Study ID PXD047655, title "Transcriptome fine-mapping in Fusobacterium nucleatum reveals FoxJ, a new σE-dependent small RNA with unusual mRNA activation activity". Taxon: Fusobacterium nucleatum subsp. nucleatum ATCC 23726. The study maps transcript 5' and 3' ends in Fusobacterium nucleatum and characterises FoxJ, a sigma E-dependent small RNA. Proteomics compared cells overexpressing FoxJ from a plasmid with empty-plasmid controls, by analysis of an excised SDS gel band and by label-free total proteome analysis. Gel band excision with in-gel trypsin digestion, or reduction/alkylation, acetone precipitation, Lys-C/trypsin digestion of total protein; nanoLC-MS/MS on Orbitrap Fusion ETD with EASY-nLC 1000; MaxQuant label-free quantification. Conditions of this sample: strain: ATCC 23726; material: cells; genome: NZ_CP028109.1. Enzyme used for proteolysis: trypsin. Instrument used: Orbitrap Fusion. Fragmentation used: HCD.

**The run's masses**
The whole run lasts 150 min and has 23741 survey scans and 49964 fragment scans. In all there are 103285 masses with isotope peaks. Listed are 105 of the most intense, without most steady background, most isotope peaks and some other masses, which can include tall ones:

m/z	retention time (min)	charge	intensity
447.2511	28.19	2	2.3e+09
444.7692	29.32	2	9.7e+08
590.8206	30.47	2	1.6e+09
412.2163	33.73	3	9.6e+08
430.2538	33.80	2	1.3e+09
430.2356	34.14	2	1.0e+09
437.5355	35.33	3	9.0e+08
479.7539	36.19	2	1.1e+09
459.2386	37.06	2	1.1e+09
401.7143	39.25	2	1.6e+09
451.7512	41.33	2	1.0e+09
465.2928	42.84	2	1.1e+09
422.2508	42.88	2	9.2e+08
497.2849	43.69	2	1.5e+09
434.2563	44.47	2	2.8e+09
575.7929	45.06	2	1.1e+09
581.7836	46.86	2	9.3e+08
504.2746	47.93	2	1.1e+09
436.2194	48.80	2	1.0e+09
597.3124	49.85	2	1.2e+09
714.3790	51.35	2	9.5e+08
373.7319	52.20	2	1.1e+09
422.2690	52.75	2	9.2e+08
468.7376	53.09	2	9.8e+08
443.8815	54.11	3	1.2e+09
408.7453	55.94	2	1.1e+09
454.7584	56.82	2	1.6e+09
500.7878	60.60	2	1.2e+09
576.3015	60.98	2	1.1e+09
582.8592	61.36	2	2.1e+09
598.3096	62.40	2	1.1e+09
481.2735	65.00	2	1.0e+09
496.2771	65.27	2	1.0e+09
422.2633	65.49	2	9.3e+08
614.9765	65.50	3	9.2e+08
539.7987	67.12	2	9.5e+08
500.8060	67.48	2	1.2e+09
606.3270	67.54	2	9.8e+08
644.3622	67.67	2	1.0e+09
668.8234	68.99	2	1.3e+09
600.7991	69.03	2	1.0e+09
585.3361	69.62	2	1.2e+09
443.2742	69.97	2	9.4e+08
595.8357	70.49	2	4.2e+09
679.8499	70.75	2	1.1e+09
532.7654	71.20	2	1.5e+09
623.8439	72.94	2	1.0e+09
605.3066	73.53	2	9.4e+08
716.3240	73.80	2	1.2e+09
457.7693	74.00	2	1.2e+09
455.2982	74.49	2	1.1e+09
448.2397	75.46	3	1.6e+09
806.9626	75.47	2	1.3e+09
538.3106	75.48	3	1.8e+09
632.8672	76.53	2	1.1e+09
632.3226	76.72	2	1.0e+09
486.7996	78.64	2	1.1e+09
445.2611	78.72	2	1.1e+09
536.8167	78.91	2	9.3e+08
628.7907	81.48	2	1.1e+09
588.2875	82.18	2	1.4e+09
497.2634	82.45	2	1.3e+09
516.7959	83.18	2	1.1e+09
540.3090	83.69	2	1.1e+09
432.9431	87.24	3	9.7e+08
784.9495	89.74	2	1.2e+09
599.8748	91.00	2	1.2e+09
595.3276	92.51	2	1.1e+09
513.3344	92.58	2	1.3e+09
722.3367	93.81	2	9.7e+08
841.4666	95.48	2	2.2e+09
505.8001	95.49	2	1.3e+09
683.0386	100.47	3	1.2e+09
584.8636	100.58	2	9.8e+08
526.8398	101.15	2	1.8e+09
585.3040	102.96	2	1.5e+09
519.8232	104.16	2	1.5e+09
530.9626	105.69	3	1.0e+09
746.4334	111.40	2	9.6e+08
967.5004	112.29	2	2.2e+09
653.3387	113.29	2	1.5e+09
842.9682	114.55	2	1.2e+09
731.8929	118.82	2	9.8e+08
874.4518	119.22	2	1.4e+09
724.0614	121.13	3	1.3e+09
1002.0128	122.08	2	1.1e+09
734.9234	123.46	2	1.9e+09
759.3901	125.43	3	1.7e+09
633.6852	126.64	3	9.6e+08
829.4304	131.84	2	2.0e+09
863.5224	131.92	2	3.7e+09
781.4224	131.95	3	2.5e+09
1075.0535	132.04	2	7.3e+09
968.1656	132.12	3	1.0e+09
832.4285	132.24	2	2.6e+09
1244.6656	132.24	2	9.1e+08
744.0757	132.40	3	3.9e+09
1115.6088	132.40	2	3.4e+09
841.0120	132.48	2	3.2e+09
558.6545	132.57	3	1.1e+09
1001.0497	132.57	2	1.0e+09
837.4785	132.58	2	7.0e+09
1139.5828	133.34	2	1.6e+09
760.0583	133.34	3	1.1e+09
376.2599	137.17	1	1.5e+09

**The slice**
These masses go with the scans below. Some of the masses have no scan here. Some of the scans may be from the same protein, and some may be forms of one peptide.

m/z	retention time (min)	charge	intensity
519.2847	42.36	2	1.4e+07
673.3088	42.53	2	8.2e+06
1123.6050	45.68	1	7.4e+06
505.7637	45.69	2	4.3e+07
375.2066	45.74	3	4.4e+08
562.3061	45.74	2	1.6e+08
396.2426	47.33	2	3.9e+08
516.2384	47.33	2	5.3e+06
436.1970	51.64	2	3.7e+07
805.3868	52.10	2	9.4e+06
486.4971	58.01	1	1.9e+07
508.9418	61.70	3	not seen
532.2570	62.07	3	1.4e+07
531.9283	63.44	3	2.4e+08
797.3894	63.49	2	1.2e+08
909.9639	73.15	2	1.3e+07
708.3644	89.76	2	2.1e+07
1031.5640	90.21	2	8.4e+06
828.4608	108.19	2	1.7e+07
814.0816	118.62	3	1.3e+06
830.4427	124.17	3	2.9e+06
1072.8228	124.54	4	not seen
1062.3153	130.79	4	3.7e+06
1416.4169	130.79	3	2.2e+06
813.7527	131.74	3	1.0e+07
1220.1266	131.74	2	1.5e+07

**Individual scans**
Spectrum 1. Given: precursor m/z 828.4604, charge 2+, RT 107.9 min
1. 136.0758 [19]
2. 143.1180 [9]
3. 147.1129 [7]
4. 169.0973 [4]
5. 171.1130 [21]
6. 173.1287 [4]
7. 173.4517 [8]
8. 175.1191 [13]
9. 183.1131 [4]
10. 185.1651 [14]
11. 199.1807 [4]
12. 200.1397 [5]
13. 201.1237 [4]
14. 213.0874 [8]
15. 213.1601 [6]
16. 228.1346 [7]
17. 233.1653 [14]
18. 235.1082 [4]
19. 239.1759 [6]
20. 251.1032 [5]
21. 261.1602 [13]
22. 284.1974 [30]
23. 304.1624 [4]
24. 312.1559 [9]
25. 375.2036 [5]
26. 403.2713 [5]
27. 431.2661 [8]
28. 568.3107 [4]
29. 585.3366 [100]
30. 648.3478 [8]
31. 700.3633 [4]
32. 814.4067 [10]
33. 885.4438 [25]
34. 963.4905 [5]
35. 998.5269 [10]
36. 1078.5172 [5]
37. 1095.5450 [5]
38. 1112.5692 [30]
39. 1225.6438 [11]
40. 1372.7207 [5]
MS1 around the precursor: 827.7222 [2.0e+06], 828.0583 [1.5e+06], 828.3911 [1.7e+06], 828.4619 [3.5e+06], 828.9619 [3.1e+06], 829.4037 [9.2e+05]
Suggested sequence: AVLFINLANDPAIER, 99%
Assignments:
| m/z | ion |
|---|---|
| 585.34 | y(5) |
| 284.20 | b(3) |
| 1112.57 | y(10) |
| 885.44 | y(8) |
| 171.11 | b(2) |
| 233.17 | int. LF-CO |
| 185.17 | int. VL-CO |
| 261.16 | int. LF |
| 175.12 | y(1) |
| 814.41 | y(7) |
| 998.53 | y(9) |
| 143.12 | a(2) |
| 431.27 | b(4) |
| 213.09 | int. DP |
| 228.13 | int. IN |
| 213.16 | int. VL |
| 200.14 | int. IN-CO |
| 1372.72 | y(12) |
| 403.27 | a(4) |
| 375.20 | int. FIN |
| 1095.55 | y(10)-NH3 |
| 568.31 | y(5)-NH3 |
| 169.10 | int. PA |
| 304.16 | y(2) |
| 700.36 | y(6) |

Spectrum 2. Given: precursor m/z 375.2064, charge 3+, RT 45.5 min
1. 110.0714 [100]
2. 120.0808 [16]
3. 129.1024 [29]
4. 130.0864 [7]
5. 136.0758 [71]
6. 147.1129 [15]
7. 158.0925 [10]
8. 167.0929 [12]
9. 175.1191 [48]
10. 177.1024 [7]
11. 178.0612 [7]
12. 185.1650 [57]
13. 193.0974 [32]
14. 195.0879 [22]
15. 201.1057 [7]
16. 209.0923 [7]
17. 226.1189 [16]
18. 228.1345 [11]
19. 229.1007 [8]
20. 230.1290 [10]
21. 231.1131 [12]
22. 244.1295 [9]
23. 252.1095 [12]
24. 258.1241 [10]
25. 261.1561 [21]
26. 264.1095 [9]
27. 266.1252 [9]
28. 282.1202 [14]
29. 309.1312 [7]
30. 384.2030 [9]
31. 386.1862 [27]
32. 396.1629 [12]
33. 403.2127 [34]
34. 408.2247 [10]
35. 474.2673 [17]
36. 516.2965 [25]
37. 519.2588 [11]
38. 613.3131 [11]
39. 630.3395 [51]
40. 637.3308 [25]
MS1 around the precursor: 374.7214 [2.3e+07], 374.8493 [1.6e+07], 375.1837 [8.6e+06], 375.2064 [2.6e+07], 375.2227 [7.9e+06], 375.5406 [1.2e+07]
Suggested sequence: IVSGHNLPMR, 99%
Assignments:
| m/z | ion |
|---|---|
| 110.07 | immonium H |
| 185.17 | a(2) |
| 630.34 | y(5) |
| 175.12 | y(1) |
| 403.21 | y(3) |
| 386.19 | y(3)-NH3 |
| 516.30 | y(4) |
| 195.09 | int. GH |
| 226.12 | int. VSG-H2O |
| 282.12 | int. SGH |
| 396.16 | int. SGHN |
| 167.09 | int. GH-CO |
| 252.11 | int. HN |
| 228.13 | int. NL |
| 613.31 | y(5)-NH3 |
| 158.09 | y(1)-NH3 |
| 264.11 | int. SGH-H2O |
| 384.20 | y(6)++ |
| 244.13 | int. VSG |
| 229.10 | int. PM |
| 201.11 | int. PM-CO |
| 309.13 | int. GHN |

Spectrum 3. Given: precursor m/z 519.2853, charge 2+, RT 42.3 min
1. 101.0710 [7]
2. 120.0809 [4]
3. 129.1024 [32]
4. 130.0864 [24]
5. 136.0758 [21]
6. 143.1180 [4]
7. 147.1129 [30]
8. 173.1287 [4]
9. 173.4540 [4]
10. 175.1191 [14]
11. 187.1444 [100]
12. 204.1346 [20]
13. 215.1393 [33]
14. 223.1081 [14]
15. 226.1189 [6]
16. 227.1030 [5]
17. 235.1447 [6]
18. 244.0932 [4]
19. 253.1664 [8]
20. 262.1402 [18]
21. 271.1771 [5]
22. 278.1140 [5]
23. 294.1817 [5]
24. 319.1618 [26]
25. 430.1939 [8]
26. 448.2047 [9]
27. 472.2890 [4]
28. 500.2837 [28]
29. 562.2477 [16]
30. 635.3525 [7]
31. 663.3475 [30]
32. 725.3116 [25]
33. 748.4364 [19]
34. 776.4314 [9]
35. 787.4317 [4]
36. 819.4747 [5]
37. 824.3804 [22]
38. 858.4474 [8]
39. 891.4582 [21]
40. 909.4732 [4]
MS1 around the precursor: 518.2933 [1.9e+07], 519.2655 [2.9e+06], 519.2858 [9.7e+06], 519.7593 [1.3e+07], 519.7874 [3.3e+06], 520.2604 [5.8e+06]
Suggested sequence: IRTEYIDK, 50%; else IRTEYLDK, 50%
Assignments, taking the likeliest candidate:
| m/z | ion |
|---|---|
| 129.10 | y(1)-H2O |
| 147.11 | y(1) |
| 663.35 | b(5) |
| 500.28 | b(4) |
| 130.09 | y(1)-NH3 |
| 136.08 | immonium Y |
| 891.46 | b(7) |
| 748.44 | a(6) |
| 262.14 | y(2) |
| 776.43 | b(6) |
| 253.17 | b(2)-NH3 |
| 635.35 | a(5) |
| 472.29 | a(4) |

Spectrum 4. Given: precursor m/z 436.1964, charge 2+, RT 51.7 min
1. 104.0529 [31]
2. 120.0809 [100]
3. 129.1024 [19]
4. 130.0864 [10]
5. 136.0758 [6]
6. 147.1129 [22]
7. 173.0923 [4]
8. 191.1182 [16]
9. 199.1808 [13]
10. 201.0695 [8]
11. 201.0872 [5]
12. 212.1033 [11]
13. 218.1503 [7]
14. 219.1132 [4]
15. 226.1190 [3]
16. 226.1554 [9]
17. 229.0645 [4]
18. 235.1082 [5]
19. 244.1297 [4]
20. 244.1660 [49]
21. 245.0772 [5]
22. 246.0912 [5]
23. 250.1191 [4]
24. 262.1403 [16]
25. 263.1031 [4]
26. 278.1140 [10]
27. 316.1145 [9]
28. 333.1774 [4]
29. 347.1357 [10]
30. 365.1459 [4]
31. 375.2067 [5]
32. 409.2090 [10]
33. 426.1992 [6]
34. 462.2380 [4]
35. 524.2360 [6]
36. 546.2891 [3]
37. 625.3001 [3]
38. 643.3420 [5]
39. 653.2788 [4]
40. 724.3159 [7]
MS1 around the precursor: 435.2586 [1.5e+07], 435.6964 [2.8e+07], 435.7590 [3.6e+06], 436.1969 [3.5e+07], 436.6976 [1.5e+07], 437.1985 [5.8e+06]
Suggested sequence: FAEDFDK, 99%
Assignments:
| m/z | ion |
|---|---|
| 120.08 | immonium F |
| 147.11 | y(1) |
| 129.10 | y(1)-H2O |
| 262.14 | y(2) |
| 191.12 | a(2) |
| 409.21 | y(3) |
| 130.09 | y(1)-NH3 |
| 316.11 | int. AED |
| 724.32 | y(6) |
| 524.24 | y(4) |
| 235.11 | int. DF-CO |
| 201.09 | int. AE |
| 245.08 | int. ED |
| 263.10 | int. DF |
| 653.28 | y(5) |
| 244.13 | y(2)-H2O |
| 219.11 | b(2) |
| 173.09 | int. AE-CO |

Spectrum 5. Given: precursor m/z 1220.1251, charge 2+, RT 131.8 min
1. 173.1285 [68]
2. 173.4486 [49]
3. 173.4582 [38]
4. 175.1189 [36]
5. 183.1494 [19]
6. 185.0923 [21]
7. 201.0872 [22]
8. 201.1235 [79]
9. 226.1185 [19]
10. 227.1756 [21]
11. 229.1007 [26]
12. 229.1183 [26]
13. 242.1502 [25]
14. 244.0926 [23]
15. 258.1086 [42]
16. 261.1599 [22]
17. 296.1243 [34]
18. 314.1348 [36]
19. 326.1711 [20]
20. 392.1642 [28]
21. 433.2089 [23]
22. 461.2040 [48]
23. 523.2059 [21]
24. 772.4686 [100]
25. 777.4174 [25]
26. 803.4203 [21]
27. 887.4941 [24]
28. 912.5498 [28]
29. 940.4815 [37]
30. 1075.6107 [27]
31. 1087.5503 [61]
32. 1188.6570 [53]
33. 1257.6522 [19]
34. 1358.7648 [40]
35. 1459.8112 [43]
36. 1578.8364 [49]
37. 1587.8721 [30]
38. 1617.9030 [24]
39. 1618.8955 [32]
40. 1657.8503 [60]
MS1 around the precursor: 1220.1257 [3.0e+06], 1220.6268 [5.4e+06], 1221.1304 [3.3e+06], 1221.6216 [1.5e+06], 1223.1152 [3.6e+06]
Suggested sequence: DYPSEFIQTGISTIDGLNTLVR, 90%
Assignments:
| m/z | ion |
|---|---|
| 772.47 | y(7) |
| 1188.66 | y(11) |
| 461.20 | int. PSEF |
| 1459.81 | y(14) |
| 1358.76 | y(13) |
| 175.12 | y(1) |
| 314.13 | int. PSE |
| 296.12 | int. PSE-H2O |
| 1587.87 | y(15) |
| 887.49 | y(8) |

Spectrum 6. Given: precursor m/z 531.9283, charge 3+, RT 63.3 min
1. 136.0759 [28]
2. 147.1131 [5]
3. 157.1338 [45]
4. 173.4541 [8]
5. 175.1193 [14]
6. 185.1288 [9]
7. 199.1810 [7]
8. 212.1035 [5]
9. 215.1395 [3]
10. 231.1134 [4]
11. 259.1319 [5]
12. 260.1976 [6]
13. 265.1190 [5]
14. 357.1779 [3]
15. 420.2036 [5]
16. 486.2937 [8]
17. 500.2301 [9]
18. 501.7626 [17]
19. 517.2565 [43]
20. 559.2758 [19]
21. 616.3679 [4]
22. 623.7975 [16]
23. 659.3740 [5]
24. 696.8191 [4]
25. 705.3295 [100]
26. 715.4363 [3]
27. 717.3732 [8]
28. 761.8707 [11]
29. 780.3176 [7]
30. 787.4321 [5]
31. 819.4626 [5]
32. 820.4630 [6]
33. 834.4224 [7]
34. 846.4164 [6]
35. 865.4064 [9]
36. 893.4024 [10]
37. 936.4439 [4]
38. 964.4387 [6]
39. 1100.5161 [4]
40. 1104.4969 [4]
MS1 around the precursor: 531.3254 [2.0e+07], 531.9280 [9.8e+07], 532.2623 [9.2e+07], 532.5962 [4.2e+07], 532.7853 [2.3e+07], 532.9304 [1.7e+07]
Suggested sequence: ALYEDRESIPNMR, 99%
Assignments:
| m/z | ion |
|---|---|
| 705.33 | y(11)++ |
| 157.13 | a(2) |
| 517.26 | y(4) |
| 136.08 | immonium Y |
| 559.28 | y(9)++ |
| 501.76 | y(8)++ |
| 623.80 | y(10)++ |
| 175.12 | y(1) |
| 761.87 | y(12)++ |
| 500.23 | y(4)-NH3 |
| 185.13 | b(2) |
| 717.37 | y(6) |
| 964.44 | b(8) |
| 846.42 | y(7) |
| 212.10 | int. PN |
| 259.13 | y(4)++ |
| 420.20 | y(3) |
| 696.82 | y(11)-NH3++ |
| 936.44 | a(8) |
| 1100.52 | y(9)-NH3 |

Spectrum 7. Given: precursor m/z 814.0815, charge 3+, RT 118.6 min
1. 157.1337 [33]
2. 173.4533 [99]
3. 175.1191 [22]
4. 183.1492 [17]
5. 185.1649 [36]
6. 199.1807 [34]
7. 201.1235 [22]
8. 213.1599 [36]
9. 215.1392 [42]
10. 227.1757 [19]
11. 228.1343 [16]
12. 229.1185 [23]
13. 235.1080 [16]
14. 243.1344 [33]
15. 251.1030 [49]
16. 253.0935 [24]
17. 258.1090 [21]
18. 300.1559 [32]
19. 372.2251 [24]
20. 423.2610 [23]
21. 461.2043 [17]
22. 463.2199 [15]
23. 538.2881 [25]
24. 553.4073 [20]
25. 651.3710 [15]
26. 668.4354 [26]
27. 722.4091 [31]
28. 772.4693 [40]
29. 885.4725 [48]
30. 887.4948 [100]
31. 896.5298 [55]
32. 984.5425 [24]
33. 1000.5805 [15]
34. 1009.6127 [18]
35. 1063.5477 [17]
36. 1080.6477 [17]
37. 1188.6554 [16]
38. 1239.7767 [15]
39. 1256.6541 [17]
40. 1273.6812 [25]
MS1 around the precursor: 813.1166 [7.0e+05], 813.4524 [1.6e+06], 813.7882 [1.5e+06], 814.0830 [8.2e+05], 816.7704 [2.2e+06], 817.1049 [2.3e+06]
Suggested sequence: DYPSEFIQ(+0.98)TGISTIDGLNTLVR, 50%; else DYPSEFIQTGISTIDGLNTLVR selected as M+1, 40%
Assignments, taking the likeliest candidate:
| m/z | ion |
|---|---|
| 887.49 | y(8) |
| 251.10 | a(2) |
| 772.47 | y(7) |
| 175.12 | y(1) |
| 461.20 | int. PSEF |
| 1188.66 | y(11) |
| 1000.58 | y(9) |
| 651.37 | y(12)++ |

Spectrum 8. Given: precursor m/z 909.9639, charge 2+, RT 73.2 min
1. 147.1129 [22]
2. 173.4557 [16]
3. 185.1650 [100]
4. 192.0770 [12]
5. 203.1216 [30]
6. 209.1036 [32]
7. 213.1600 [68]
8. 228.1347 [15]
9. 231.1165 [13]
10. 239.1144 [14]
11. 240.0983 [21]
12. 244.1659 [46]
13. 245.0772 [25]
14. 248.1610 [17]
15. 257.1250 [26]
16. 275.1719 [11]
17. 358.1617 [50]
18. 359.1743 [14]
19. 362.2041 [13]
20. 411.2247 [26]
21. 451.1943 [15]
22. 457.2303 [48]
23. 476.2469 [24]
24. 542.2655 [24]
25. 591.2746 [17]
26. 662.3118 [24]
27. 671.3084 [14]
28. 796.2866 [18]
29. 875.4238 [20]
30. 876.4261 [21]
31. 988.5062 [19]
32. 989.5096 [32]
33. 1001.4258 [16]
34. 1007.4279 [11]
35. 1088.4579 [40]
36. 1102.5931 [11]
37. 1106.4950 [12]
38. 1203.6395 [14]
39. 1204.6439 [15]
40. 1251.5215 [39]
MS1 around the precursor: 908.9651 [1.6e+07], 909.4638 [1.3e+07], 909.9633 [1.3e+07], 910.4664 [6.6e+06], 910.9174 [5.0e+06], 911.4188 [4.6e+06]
Suggested sequence: no confident match
A peptide near this m/z would explain some peaks: MVQQQTILNVADNSGAK (2+, m/z 908.97): y(1) 147.11, b(2) 231.12, y(3) 275.17, b(3) 359.17, y(4) 362.20, y(5) 476.25, y(6) 591.27, y(7) 662.31, y(9) 875.42, y(10) 988.51

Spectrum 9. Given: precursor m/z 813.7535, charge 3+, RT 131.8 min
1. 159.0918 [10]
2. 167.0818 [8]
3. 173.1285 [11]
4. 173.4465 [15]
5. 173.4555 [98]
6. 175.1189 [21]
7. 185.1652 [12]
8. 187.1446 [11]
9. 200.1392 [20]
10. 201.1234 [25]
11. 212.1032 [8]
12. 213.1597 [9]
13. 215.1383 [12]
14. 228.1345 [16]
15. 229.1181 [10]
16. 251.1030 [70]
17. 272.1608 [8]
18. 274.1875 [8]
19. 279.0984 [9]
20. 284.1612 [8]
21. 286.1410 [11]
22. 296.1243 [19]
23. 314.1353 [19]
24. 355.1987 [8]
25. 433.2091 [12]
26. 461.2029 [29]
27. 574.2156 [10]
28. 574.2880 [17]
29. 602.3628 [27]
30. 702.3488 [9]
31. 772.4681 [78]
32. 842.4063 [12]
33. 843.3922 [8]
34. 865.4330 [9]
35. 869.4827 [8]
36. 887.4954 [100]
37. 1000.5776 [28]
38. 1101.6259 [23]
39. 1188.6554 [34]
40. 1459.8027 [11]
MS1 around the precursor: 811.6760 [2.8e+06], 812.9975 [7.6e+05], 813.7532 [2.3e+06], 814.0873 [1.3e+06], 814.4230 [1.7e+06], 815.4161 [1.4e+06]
Same neutral mass as scan 5, in a different charge state and at about the same time. Recurring here: that scan's y(1), y(7), y(8), y(11) and y(14).
Suggested sequence: DYPSEFIQTGISTIDGLNTLVR, 90%
Assignments:
| m/z | ion |
|---|---|
| 887.50 | y(8) |
| 772.47 | y(7) |
| 251.10 | a(2) |
| 1188.66 | y(11) |
| 461.20 | int. PSEF |
| 1000.58 | y(9) |
| 602.36 | y(5) |
| 201.12 | int. IS |
| 1101.63 | y(10) |
| 175.12 | y(1) |
| 200.14 | int. LN-CO |
| 296.12 | int. PSE-H2O |
| 314.14 | int. PSE |
| 574.29 | int. PSEFI |
| 228.13 | int. LN |
| 185.17 | int. LV-CO |
| 215.14 | int. TI |
| 1459.80 | y(14) |
| 187.14 | int. TI-CO |
| 173.13 | int. IS-CO |
| 286.14 | int. IDG |
| 229.12 | int. ID |
| 574.22 | b(5)-H2O |
| 279.10 | b(2) |
| 702.35 | int. PSEFIQ |
| 213.16 | int. LV |
| 272.16 | int. TGI |
| 274.19 | y(2) |
| 869.48 | y(8)-H2O |

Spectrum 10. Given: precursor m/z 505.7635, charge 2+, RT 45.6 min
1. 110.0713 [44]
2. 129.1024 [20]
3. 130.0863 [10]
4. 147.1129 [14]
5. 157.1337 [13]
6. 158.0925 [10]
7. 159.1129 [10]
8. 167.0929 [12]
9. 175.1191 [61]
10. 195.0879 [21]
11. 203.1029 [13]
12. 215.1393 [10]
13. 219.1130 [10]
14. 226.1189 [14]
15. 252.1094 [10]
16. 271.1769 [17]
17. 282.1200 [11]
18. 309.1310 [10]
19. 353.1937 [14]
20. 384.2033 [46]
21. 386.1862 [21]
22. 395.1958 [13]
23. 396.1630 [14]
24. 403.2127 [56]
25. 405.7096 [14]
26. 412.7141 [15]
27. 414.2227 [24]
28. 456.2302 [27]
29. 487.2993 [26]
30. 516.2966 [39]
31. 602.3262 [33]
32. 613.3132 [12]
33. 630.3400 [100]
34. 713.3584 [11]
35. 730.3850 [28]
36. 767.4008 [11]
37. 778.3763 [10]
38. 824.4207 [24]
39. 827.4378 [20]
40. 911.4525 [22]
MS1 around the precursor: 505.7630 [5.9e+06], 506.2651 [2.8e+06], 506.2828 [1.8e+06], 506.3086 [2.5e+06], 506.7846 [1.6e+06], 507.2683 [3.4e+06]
Compared with scan 2, this peptide measures about 113.08 Da lighter. The peaks in common include scan 2's y(1), y(3), y(4), y(5) and y(6)++.
Suggested sequence: VSGHNLPMR, 99%
Assignments:
| m/z | ion |
|---|---|
| 630.34 | y(5) |
| 175.12 | y(1) |
| 403.21 | y(3) |
| 384.20 | y(6)++ |
| 110.07 | immonium H |
| 516.30 | y(4) |
| 456.23 | y(8)++ |
| 824.42 | y(7) |
| 911.45 | y(8) |
| 386.19 | y(3)-NH3 |
| 195.09 | int. GH |
| 412.71 | y(7)++ |
| 396.16 | int. SGHN |
| 226.12 | b(3)-H2O |
| 167.09 | int. GH-CO |
| 613.31 | y(5)-NH3 |
| 282.12 | int. SGH |
| 767.40 | y(6) |
| 159.11 | a(2) |
| 309.13 | int. GHN |
| 158.09 | y(1)-NH3 |
| 252.11 | int. HN |

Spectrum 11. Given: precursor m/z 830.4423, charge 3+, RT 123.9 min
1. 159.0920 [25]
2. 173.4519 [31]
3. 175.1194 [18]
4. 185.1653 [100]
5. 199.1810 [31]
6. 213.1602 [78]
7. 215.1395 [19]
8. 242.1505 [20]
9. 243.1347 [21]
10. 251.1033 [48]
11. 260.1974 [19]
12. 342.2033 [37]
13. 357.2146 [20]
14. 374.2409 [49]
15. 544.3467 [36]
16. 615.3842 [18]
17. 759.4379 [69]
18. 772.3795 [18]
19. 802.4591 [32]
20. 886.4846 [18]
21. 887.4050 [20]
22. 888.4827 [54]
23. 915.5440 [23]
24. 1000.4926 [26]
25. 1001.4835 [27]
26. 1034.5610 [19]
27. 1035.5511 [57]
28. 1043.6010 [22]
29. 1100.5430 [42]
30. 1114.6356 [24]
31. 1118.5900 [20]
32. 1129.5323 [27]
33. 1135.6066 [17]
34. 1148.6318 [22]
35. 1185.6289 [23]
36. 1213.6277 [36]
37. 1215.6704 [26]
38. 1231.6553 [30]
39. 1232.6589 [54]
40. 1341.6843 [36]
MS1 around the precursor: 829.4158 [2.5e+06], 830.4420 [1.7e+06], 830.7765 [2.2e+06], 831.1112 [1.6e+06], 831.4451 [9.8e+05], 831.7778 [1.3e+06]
Suggested sequence: VLEIDGDRAMIQLFEGSAGINLK, 99%
Assignments:
| m/z | ion |
|---|---|
| 185.17 | a(2) |
| 213.16 | b(2) |
| 759.44 | y(8) |
| 1035.55 | y(10) |
| 888.48 | y(9) |
| 374.24 | y(3) |
| 1100.54 | b(10) |
| 342.20 | b(3) |
| 544.35 | y(5) |
| 1213.63 | b(11) |
| 1341.68 | b(12) |
| 1185.63 | a(11) |
| 1148.63 | y(11) |
| 243.13 | int. LE |
| 357.21 | y(3)-NH3 |
| 242.15 | int. IQ |
| 260.20 | y(2) |
| 215.14 | int. LE-CO |
| 615.38 | y(6) |

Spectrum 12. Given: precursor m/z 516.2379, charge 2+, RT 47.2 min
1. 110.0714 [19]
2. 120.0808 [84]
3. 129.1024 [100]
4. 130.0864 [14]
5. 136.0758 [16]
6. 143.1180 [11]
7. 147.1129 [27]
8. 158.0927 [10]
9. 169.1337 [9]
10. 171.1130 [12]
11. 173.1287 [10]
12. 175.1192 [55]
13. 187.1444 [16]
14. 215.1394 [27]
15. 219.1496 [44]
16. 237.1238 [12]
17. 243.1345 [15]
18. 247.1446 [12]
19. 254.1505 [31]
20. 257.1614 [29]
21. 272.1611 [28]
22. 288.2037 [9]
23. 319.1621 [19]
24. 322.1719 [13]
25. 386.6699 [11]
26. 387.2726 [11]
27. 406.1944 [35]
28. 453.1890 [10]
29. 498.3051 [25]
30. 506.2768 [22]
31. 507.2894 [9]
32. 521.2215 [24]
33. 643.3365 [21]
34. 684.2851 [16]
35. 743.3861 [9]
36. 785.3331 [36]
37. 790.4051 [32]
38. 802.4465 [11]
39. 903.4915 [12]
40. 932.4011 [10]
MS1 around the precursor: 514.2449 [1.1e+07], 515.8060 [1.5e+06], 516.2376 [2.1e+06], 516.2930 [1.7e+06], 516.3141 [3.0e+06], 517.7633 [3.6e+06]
Suggested sequence: VFTYDSGDK, 99%
Assignments:
| m/z | ion |
|---|---|
| 129.10 | y(1)-H2O |
| 120.08 | immonium F |
| 219.15 | a(2) |
| 785.33 | y(7) |
| 406.19 | y(4) |
| 147.11 | y(1) |
| 521.22 | y(5) |
| 319.16 | y(3) |
| 684.29 | y(6) |
| 136.08 | immonium Y |
| 130.09 | y(1)-NH3 |
| 247.14 | b(2) |
| 932.40 | y(8) |
Likely interfering peptide: KLFHSMLR (2+, m/z 516.29): y(1) 175.12, y(2) 288.20, y(4) 506.28, y(5) 643.34, y(6) 790.41, y(7) 903.49

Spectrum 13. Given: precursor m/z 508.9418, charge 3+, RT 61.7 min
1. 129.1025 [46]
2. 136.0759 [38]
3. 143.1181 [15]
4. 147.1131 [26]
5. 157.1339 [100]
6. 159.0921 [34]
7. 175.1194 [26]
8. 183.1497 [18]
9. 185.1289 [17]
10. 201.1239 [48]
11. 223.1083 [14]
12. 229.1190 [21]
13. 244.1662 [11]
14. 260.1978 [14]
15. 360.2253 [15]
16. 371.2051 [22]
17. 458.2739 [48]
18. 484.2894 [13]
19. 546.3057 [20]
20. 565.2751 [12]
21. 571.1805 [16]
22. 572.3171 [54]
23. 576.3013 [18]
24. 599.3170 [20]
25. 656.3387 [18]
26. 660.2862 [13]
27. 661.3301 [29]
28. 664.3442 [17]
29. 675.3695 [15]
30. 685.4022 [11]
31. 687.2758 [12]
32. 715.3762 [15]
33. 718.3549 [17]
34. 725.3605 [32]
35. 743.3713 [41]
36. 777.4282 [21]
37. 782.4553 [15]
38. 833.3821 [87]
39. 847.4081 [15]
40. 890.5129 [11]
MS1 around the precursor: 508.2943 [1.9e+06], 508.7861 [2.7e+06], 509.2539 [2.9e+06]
Suggested sequence: RVDIN(+0.98)GSPINPVSR, 99%
Assignments:
| m/z | ion |
|---|---|
| 572.32 | y(5) |
| 458.27 | y(4) |
| 743.37 | b(7) |
| 725.36 | b(7)-H2O |
| 175.12 | y(1) |
| 371.21 | b(3) |
| 599.32 | b(5) |
| 656.34 | b(6) |
| 782.46 | y(7) |
| 715.38 | a(7) |
| 484.29 | b(4) |
| 685.40 | y(6) |

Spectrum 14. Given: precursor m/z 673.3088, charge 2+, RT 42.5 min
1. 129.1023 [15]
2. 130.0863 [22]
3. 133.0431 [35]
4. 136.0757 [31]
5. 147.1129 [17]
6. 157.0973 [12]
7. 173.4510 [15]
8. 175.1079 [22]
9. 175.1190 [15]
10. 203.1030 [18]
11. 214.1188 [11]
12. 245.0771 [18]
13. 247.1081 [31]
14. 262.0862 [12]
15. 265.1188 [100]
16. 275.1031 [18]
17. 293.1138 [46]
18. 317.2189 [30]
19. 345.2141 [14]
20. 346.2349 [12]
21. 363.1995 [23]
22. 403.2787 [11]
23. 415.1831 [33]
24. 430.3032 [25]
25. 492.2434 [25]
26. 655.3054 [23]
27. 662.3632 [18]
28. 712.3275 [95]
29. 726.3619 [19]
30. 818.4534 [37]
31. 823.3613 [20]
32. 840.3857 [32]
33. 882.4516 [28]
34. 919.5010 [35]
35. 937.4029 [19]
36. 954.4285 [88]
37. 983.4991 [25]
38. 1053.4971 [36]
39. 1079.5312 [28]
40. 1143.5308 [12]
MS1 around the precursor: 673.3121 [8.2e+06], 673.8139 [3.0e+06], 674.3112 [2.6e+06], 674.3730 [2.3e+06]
Suggested sequence: EYVNQGYETSR, 90%
Assignments:
| m/z | ion |
|---|---|
| 265.12 | a(2) |
| 712.33 | y(6) |
| 954.43 | y(8) |
| 293.11 | b(2) |
| 1053.50 | y(9) |
| 840.39 | y(7) |
| 136.08 | immonium Y |
| 492.24 | y(4) |
| 363.20 | y(3) |
| 655.31 | y(5) |
| 823.36 | y(7)-NH3 |
| 937.40 | y(8)-NH3 |
| 275.10 | b(2)-H2O |
| 175.12 | y(1) |
| 214.12 | int. VN |

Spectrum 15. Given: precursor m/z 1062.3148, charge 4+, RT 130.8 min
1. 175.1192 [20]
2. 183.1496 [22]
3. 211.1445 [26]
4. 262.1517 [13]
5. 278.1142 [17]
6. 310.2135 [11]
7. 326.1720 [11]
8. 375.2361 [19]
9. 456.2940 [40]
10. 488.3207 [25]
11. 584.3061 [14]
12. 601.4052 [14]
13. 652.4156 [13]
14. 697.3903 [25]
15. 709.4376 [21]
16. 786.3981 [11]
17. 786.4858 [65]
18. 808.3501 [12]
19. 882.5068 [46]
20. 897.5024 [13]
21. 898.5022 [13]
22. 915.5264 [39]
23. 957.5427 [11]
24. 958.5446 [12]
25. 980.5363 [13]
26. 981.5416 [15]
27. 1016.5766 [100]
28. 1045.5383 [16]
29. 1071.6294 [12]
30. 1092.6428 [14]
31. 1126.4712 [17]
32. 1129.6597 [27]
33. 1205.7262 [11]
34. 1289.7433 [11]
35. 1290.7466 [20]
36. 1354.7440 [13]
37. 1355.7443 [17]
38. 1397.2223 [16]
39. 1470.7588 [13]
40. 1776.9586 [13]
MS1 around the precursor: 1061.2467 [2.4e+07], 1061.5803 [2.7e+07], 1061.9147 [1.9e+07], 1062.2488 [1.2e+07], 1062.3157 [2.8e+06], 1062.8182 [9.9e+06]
Suggested sequence: GKPGSITQIPILTM(+15.99)PEDDITHPIPDLTGYITEGQIILSR, 90%
Assignments:
| m/z | ion |
|---|---|
| 1016.58 | y(9) |
| 786.49 | y(7) |
| 882.51 | b(9) |
| 915.53 | y(8) |
| 1129.66 | y(10) |
| 211.14 | int. IP |
| 488.32 | y(4) |
| 183.15 | int. IP-CO |
| 175.12 | y(1) |
| 375.24 | y(3) |
| 1397.22 | y(25)++ |
| 601.41 | y(5) |
| 584.31 | int. PGSITQ |
| 1092.64 | b(11) |
| 898.50 | y(8)-NH3 |
| 262.15 | y(2) |
| 1289.74 | b(13)-NH3 |
| 1205.73 | b(12) |
| 326.17 | int. IPD |
Likely interfering peptide: YNLKPLVEIVATGTGGVDPLVMGM(+15.99)GPVPAIR (3+, m/z 1060.91): b(2) 278.11, y(4) 456.29, y(6) 652.42, y(7) 709.44, b(8) 957.54

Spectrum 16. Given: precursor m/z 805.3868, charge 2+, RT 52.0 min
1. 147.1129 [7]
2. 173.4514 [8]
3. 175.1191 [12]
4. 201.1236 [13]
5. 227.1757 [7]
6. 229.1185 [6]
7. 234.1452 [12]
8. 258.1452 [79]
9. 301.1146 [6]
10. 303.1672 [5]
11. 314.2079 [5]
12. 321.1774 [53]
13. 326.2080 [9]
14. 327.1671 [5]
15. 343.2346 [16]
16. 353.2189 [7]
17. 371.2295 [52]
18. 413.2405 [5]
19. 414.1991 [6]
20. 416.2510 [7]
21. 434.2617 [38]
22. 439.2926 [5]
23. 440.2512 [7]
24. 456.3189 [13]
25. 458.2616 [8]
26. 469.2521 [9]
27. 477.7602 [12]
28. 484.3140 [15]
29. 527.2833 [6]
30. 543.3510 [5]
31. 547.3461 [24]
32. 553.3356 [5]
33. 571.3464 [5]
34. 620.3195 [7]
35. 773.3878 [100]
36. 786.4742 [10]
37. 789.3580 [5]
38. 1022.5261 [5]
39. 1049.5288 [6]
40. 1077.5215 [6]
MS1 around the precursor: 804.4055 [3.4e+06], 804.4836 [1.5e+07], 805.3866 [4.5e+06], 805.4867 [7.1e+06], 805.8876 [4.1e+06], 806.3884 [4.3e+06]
Suggested sequence: ALYEDRESIPNM(+15.99)R, 60%
Assignments:
| m/z | ion |
|---|---|
| 773.39 | precursor-CH4SO++ |
| 175.12 | y(1) |
| 469.25 | y(4)-CH4SO |
| 1077.52 | b(9) |
| 1049.53 | a(9) |

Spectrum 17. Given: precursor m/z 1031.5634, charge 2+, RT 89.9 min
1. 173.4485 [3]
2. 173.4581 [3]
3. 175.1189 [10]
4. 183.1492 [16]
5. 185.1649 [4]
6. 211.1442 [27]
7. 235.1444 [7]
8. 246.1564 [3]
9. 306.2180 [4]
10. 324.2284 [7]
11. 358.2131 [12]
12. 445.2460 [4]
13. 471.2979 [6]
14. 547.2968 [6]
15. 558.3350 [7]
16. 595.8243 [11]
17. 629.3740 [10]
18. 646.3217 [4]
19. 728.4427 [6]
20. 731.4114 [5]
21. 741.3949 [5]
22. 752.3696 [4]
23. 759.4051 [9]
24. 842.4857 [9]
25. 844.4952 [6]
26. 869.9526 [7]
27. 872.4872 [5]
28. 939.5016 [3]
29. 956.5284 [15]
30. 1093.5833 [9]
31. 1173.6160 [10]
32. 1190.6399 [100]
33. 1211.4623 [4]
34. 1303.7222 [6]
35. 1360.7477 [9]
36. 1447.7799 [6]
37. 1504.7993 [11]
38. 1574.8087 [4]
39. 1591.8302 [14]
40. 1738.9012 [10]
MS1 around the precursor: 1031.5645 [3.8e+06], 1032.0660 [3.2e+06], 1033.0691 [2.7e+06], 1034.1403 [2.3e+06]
Suggested sequence: LPIFSGSGLPHNNVAAQIAR, 99%
Assignments:
| m/z | ion |
|---|---|
| 1190.64 | y(11) |
| 211.14 | b(2) |
| 183.15 | a(2) |
| 956.53 | y(9) |
| 1591.83 | y(16) |
| 358.21 | int. PIF |
| 595.82 | y(11)++ |
| 1504.80 | b(15) |
| 629.37 | y(6) |
| 175.12 | y(1) |
| 1738.90 | y(17) |
| 1173.62 | y(11)-NH3 |
| 1360.75 | y(13) |
| 1093.58 | y(10) |
| 842.49 | y(8) |
| 759.41 | b(8) |
| 869.95 | y(17)++ |
| 558.34 | b(5) |
| 324.23 | b(3) |
| 1447.78 | y(14) |
| 547.30 | y(10)++ |
| 1303.72 | y(12) |
| 844.50 | a(9) |
| 471.30 | b(4) |
| 728.44 | y(7) |
| 731.41 | a(8) |
| 741.39 | b(8)-H2O |
| 872.49 | b(9) |
| 306.22 | b(3)-H2O |
| 445.25 | int. PIFS |
| 1574.81 | y(16)-NH3 |
| 246.16 | y(2) |
| 939.50 | y(9)-NH3 |

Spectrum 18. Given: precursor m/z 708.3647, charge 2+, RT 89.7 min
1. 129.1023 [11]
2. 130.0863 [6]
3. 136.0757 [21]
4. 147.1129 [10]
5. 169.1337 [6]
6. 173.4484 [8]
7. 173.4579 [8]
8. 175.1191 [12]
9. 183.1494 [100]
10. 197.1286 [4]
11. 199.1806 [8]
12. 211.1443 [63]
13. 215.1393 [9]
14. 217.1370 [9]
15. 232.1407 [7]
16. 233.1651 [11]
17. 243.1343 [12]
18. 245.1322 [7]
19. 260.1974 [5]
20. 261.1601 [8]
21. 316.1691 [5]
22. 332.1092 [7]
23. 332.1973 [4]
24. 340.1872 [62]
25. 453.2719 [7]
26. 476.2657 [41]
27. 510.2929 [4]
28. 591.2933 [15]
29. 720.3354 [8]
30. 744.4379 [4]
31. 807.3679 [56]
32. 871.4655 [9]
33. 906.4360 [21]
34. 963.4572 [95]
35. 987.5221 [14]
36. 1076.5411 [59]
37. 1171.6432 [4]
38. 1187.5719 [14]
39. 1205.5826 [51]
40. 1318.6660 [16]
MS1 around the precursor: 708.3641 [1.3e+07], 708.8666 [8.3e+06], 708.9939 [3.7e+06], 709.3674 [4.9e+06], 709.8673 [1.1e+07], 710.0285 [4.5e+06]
Suggested sequence: PLELGVSEDMIGR, 99%
Assignments:
| m/z | ion |
|---|---|
| 183.15 | a(2) |
| 963.46 | y(9) |
| 211.14 | b(2) |
| 340.19 | b(3) |
| 1076.54 | y(10) |
| 807.37 | y(7) |
| 1205.58 | y(11) |
| 476.27 | y(4) |
| 906.44 | y(8) |
| 1318.67 | y(12) |
| 591.29 | y(5) |
| 1187.57 | y(11)-H2O |
| 175.12 | y(1) |
| 243.13 | int. LE |
| 217.14 | int. MI-CO |
| 215.14 | int. LE-CO |
| 720.34 | y(6) |
| 232.14 | y(2) |
| 332.11 | int. SED |
| 453.27 | b(4) |
| 245.13 | int. MI |
| 510.29 | b(5) |

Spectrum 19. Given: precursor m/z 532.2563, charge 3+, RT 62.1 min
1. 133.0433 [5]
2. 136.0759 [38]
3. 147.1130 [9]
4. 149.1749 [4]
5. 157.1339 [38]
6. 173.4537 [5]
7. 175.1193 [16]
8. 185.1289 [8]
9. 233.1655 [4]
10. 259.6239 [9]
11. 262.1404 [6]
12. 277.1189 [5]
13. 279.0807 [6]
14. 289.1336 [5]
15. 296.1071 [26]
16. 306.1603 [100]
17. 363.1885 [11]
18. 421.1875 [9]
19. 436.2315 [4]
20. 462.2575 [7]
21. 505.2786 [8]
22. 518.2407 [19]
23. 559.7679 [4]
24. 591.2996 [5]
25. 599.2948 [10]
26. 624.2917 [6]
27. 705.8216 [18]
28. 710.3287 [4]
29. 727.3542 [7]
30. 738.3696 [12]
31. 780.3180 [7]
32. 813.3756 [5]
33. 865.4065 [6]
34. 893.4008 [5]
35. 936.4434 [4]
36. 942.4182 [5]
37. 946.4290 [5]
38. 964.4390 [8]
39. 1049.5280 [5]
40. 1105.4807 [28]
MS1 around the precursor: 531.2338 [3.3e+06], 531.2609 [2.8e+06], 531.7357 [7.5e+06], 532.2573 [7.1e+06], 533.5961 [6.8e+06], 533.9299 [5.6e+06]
Compared with scan 6, the neutral mass is about 0.98 Da heavier. Shared peaks include that scan's b(2), b(8) and y(1). Shifted by that mass, divided by the ion's charge: scan 6's y(3) to 421.19, y(4) to 518.24, y(4)++ to 259.62, y(9)++ to 559.77, y(10)++ to 624.29.
Suggested sequence: ALYEDRESIPN(+0.98)MR, 99%
Assignments:
| m/z | ion |
|---|---|
| 306.16 | y(2) |
| 157.13 | a(2) |
| 136.08 | immonium Y |
| 518.24 | y(4) |
| 705.82 | y(11)++ |
| 175.12 | y(1) |
| 421.19 | y(3) |
| 259.62 | y(4)++ |
| 964.44 | b(8) |
| 185.13 | b(2) |
| 624.29 | y(10)++ |
| 946.43 | b(8)-H2O |
| 289.13 | y(2)-NH3 |
| 936.44 | a(8) |
| 559.77 | y(9)++ |

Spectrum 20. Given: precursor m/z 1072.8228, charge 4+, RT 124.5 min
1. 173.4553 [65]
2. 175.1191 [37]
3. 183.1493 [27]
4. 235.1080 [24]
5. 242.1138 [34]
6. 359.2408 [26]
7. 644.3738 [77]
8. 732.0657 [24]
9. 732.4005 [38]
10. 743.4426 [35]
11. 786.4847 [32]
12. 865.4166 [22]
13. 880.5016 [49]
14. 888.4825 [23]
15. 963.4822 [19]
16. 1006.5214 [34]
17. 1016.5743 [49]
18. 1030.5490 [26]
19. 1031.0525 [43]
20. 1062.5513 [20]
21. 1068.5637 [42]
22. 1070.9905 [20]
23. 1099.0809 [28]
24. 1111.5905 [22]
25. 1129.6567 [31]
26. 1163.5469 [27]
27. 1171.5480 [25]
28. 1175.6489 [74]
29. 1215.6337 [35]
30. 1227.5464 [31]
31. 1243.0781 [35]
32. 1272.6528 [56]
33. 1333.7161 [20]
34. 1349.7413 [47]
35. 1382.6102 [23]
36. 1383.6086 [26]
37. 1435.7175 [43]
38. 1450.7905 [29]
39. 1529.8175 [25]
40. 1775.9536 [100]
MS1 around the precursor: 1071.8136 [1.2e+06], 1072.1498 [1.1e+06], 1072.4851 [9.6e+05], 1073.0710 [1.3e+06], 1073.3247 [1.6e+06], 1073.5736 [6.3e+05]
Suggested sequence: GK(+42.01)PGSITQIPILTM(+15.99)PEDDITHPIPDLTGYITEGQIILSR, 15%; else (+42.01)-GKPGSITQIPILTM(+15.99)PEDDITHPIPDLTGYITEGQIILSR, 15%
Assignments, taking the likeliest candidate:
| m/z | ion |
|---|---|
| 1775.95 | y(16) |
| 1016.57 | y(9) |
| 1349.74 | y(12) |
| 1068.56 | precursor-NH3++++ |
| 175.12 | y(1) |
| 242.11 | int. PGS |
| 786.48 | y(7) |
| 1129.66 | y(10) |
| 1450.79 | y(13) |
| 888.48 | y(16)++ |

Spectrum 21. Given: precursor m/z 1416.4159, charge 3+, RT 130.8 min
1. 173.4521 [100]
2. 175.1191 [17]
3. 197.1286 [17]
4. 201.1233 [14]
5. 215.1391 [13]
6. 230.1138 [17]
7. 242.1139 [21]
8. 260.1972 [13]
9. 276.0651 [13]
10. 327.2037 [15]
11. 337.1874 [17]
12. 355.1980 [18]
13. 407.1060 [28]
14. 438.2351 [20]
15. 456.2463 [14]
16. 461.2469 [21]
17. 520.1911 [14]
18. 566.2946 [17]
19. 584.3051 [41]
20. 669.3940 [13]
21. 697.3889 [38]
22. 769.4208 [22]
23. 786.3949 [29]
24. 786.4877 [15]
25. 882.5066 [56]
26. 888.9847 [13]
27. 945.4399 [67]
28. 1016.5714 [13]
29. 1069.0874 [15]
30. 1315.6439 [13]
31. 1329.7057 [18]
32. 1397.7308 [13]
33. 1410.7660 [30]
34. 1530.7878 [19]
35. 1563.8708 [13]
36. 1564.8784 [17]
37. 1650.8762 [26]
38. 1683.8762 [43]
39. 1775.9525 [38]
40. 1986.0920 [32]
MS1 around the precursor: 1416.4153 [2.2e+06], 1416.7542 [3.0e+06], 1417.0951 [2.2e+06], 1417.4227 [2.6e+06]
Suggested sequence: GKPGSITQIPILTM(+15.99)PEDDITHPIPDLTGYITEGQIILSR selected as M+1, 60%
Assignments:
| m/z | ion |
|---|---|
| 882.51 | b(9) |
| 584.31 | int. PGSITQ |
| 1775.95 | y(16) |
| 1986.09 | y(18) |
| 769.42 | b(8) |
| 242.11 | int. PGS |
| 355.20 | int. PGSI |
| 1564.88 | y(14) iso1 |
| 175.12 | y(1) |
| 786.49 | y(7) |
| 456.25 | int. PGSIT |
| 1563.87 | y(14) |
| 1016.57 | y(9) |

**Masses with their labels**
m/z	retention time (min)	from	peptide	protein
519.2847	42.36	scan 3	IRTEYIDK (I or L uncertain)	atpB
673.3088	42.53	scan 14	EYVNQGYETSR	a variant or close relative of atpB
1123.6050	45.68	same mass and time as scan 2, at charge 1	IVSGHNLPMR	tnaA
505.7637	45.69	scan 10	VSGHNLPMR	tnaA
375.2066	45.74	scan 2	IVSGHNLPMR	tnaA
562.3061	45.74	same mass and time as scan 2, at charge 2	IVSGHNLPMR	tnaA
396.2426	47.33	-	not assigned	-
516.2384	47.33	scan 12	VFTYDSGDK	hmuT2
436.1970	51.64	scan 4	FAEDFDK	atpB (or a close relative)
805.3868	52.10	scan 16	ALYEDRESIPNM(+15.99)R (uncertain)	tnaA, if the peptide is right
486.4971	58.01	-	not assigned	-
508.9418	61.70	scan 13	RVDIN(+0.98)GSPINPVSR	atpB
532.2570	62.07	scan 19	ALYEDRESIPN(+0.98)MR	tnaA
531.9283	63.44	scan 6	ALYEDRESIPNMR	tnaA
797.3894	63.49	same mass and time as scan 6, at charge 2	ALYEDRESIPNMR	tnaA
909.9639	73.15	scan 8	not assigned	-
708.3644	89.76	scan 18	PLELGVSEDMIGR	atpB
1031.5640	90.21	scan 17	LPIFSGSGLPHNNVAAQIAR	atpB
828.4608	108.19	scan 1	AVLFINLANDPAIER	atpB
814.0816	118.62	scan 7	DYPSEFIQ(+0.98)TGISTIDGLNTLVR (uncertain)	atpB
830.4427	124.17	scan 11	VLEIDGDRAMIQLFEGSAGINLK	atpB
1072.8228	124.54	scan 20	GK(+42.01)PGSITQIPILTM(+15.99)PEDDITHPIPDLTGYITEGQIILSR (only a guess)	atpB, if the peptide is right
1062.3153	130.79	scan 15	GKPGSITQIPILTM(+15.99)PEDDITHPIPDLTGYITEGQIILSR	atpB
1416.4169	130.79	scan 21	GKPGSITQIPILTM(+15.99)PEDDITHPIPDLTGYITEGQIILSR selected as M+1 (uncertain)	atpB, if the peptide is right
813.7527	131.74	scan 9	DYPSEFIQTGISTIDGLNTLVR	atpB
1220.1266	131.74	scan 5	DYPSEFIQTGISTIDGLNTLVR	atpB

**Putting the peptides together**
- Scans 1, 3, 4, 5, 7, 9, 11, 13, 14, 15, 17 and 18: 10 peptides of V-type ATP synthase beta chain (atpB, Q8RI79) or of its close relatives. Scans 20 and 21 may belong here too.
- Scans 2, 6, 10 and 19: 3 peptides of Beta-eliminating lyase (tnaA, D5RF17). These scans cover residues 509-531 of its 545 residues. Scan 16 may belong here too.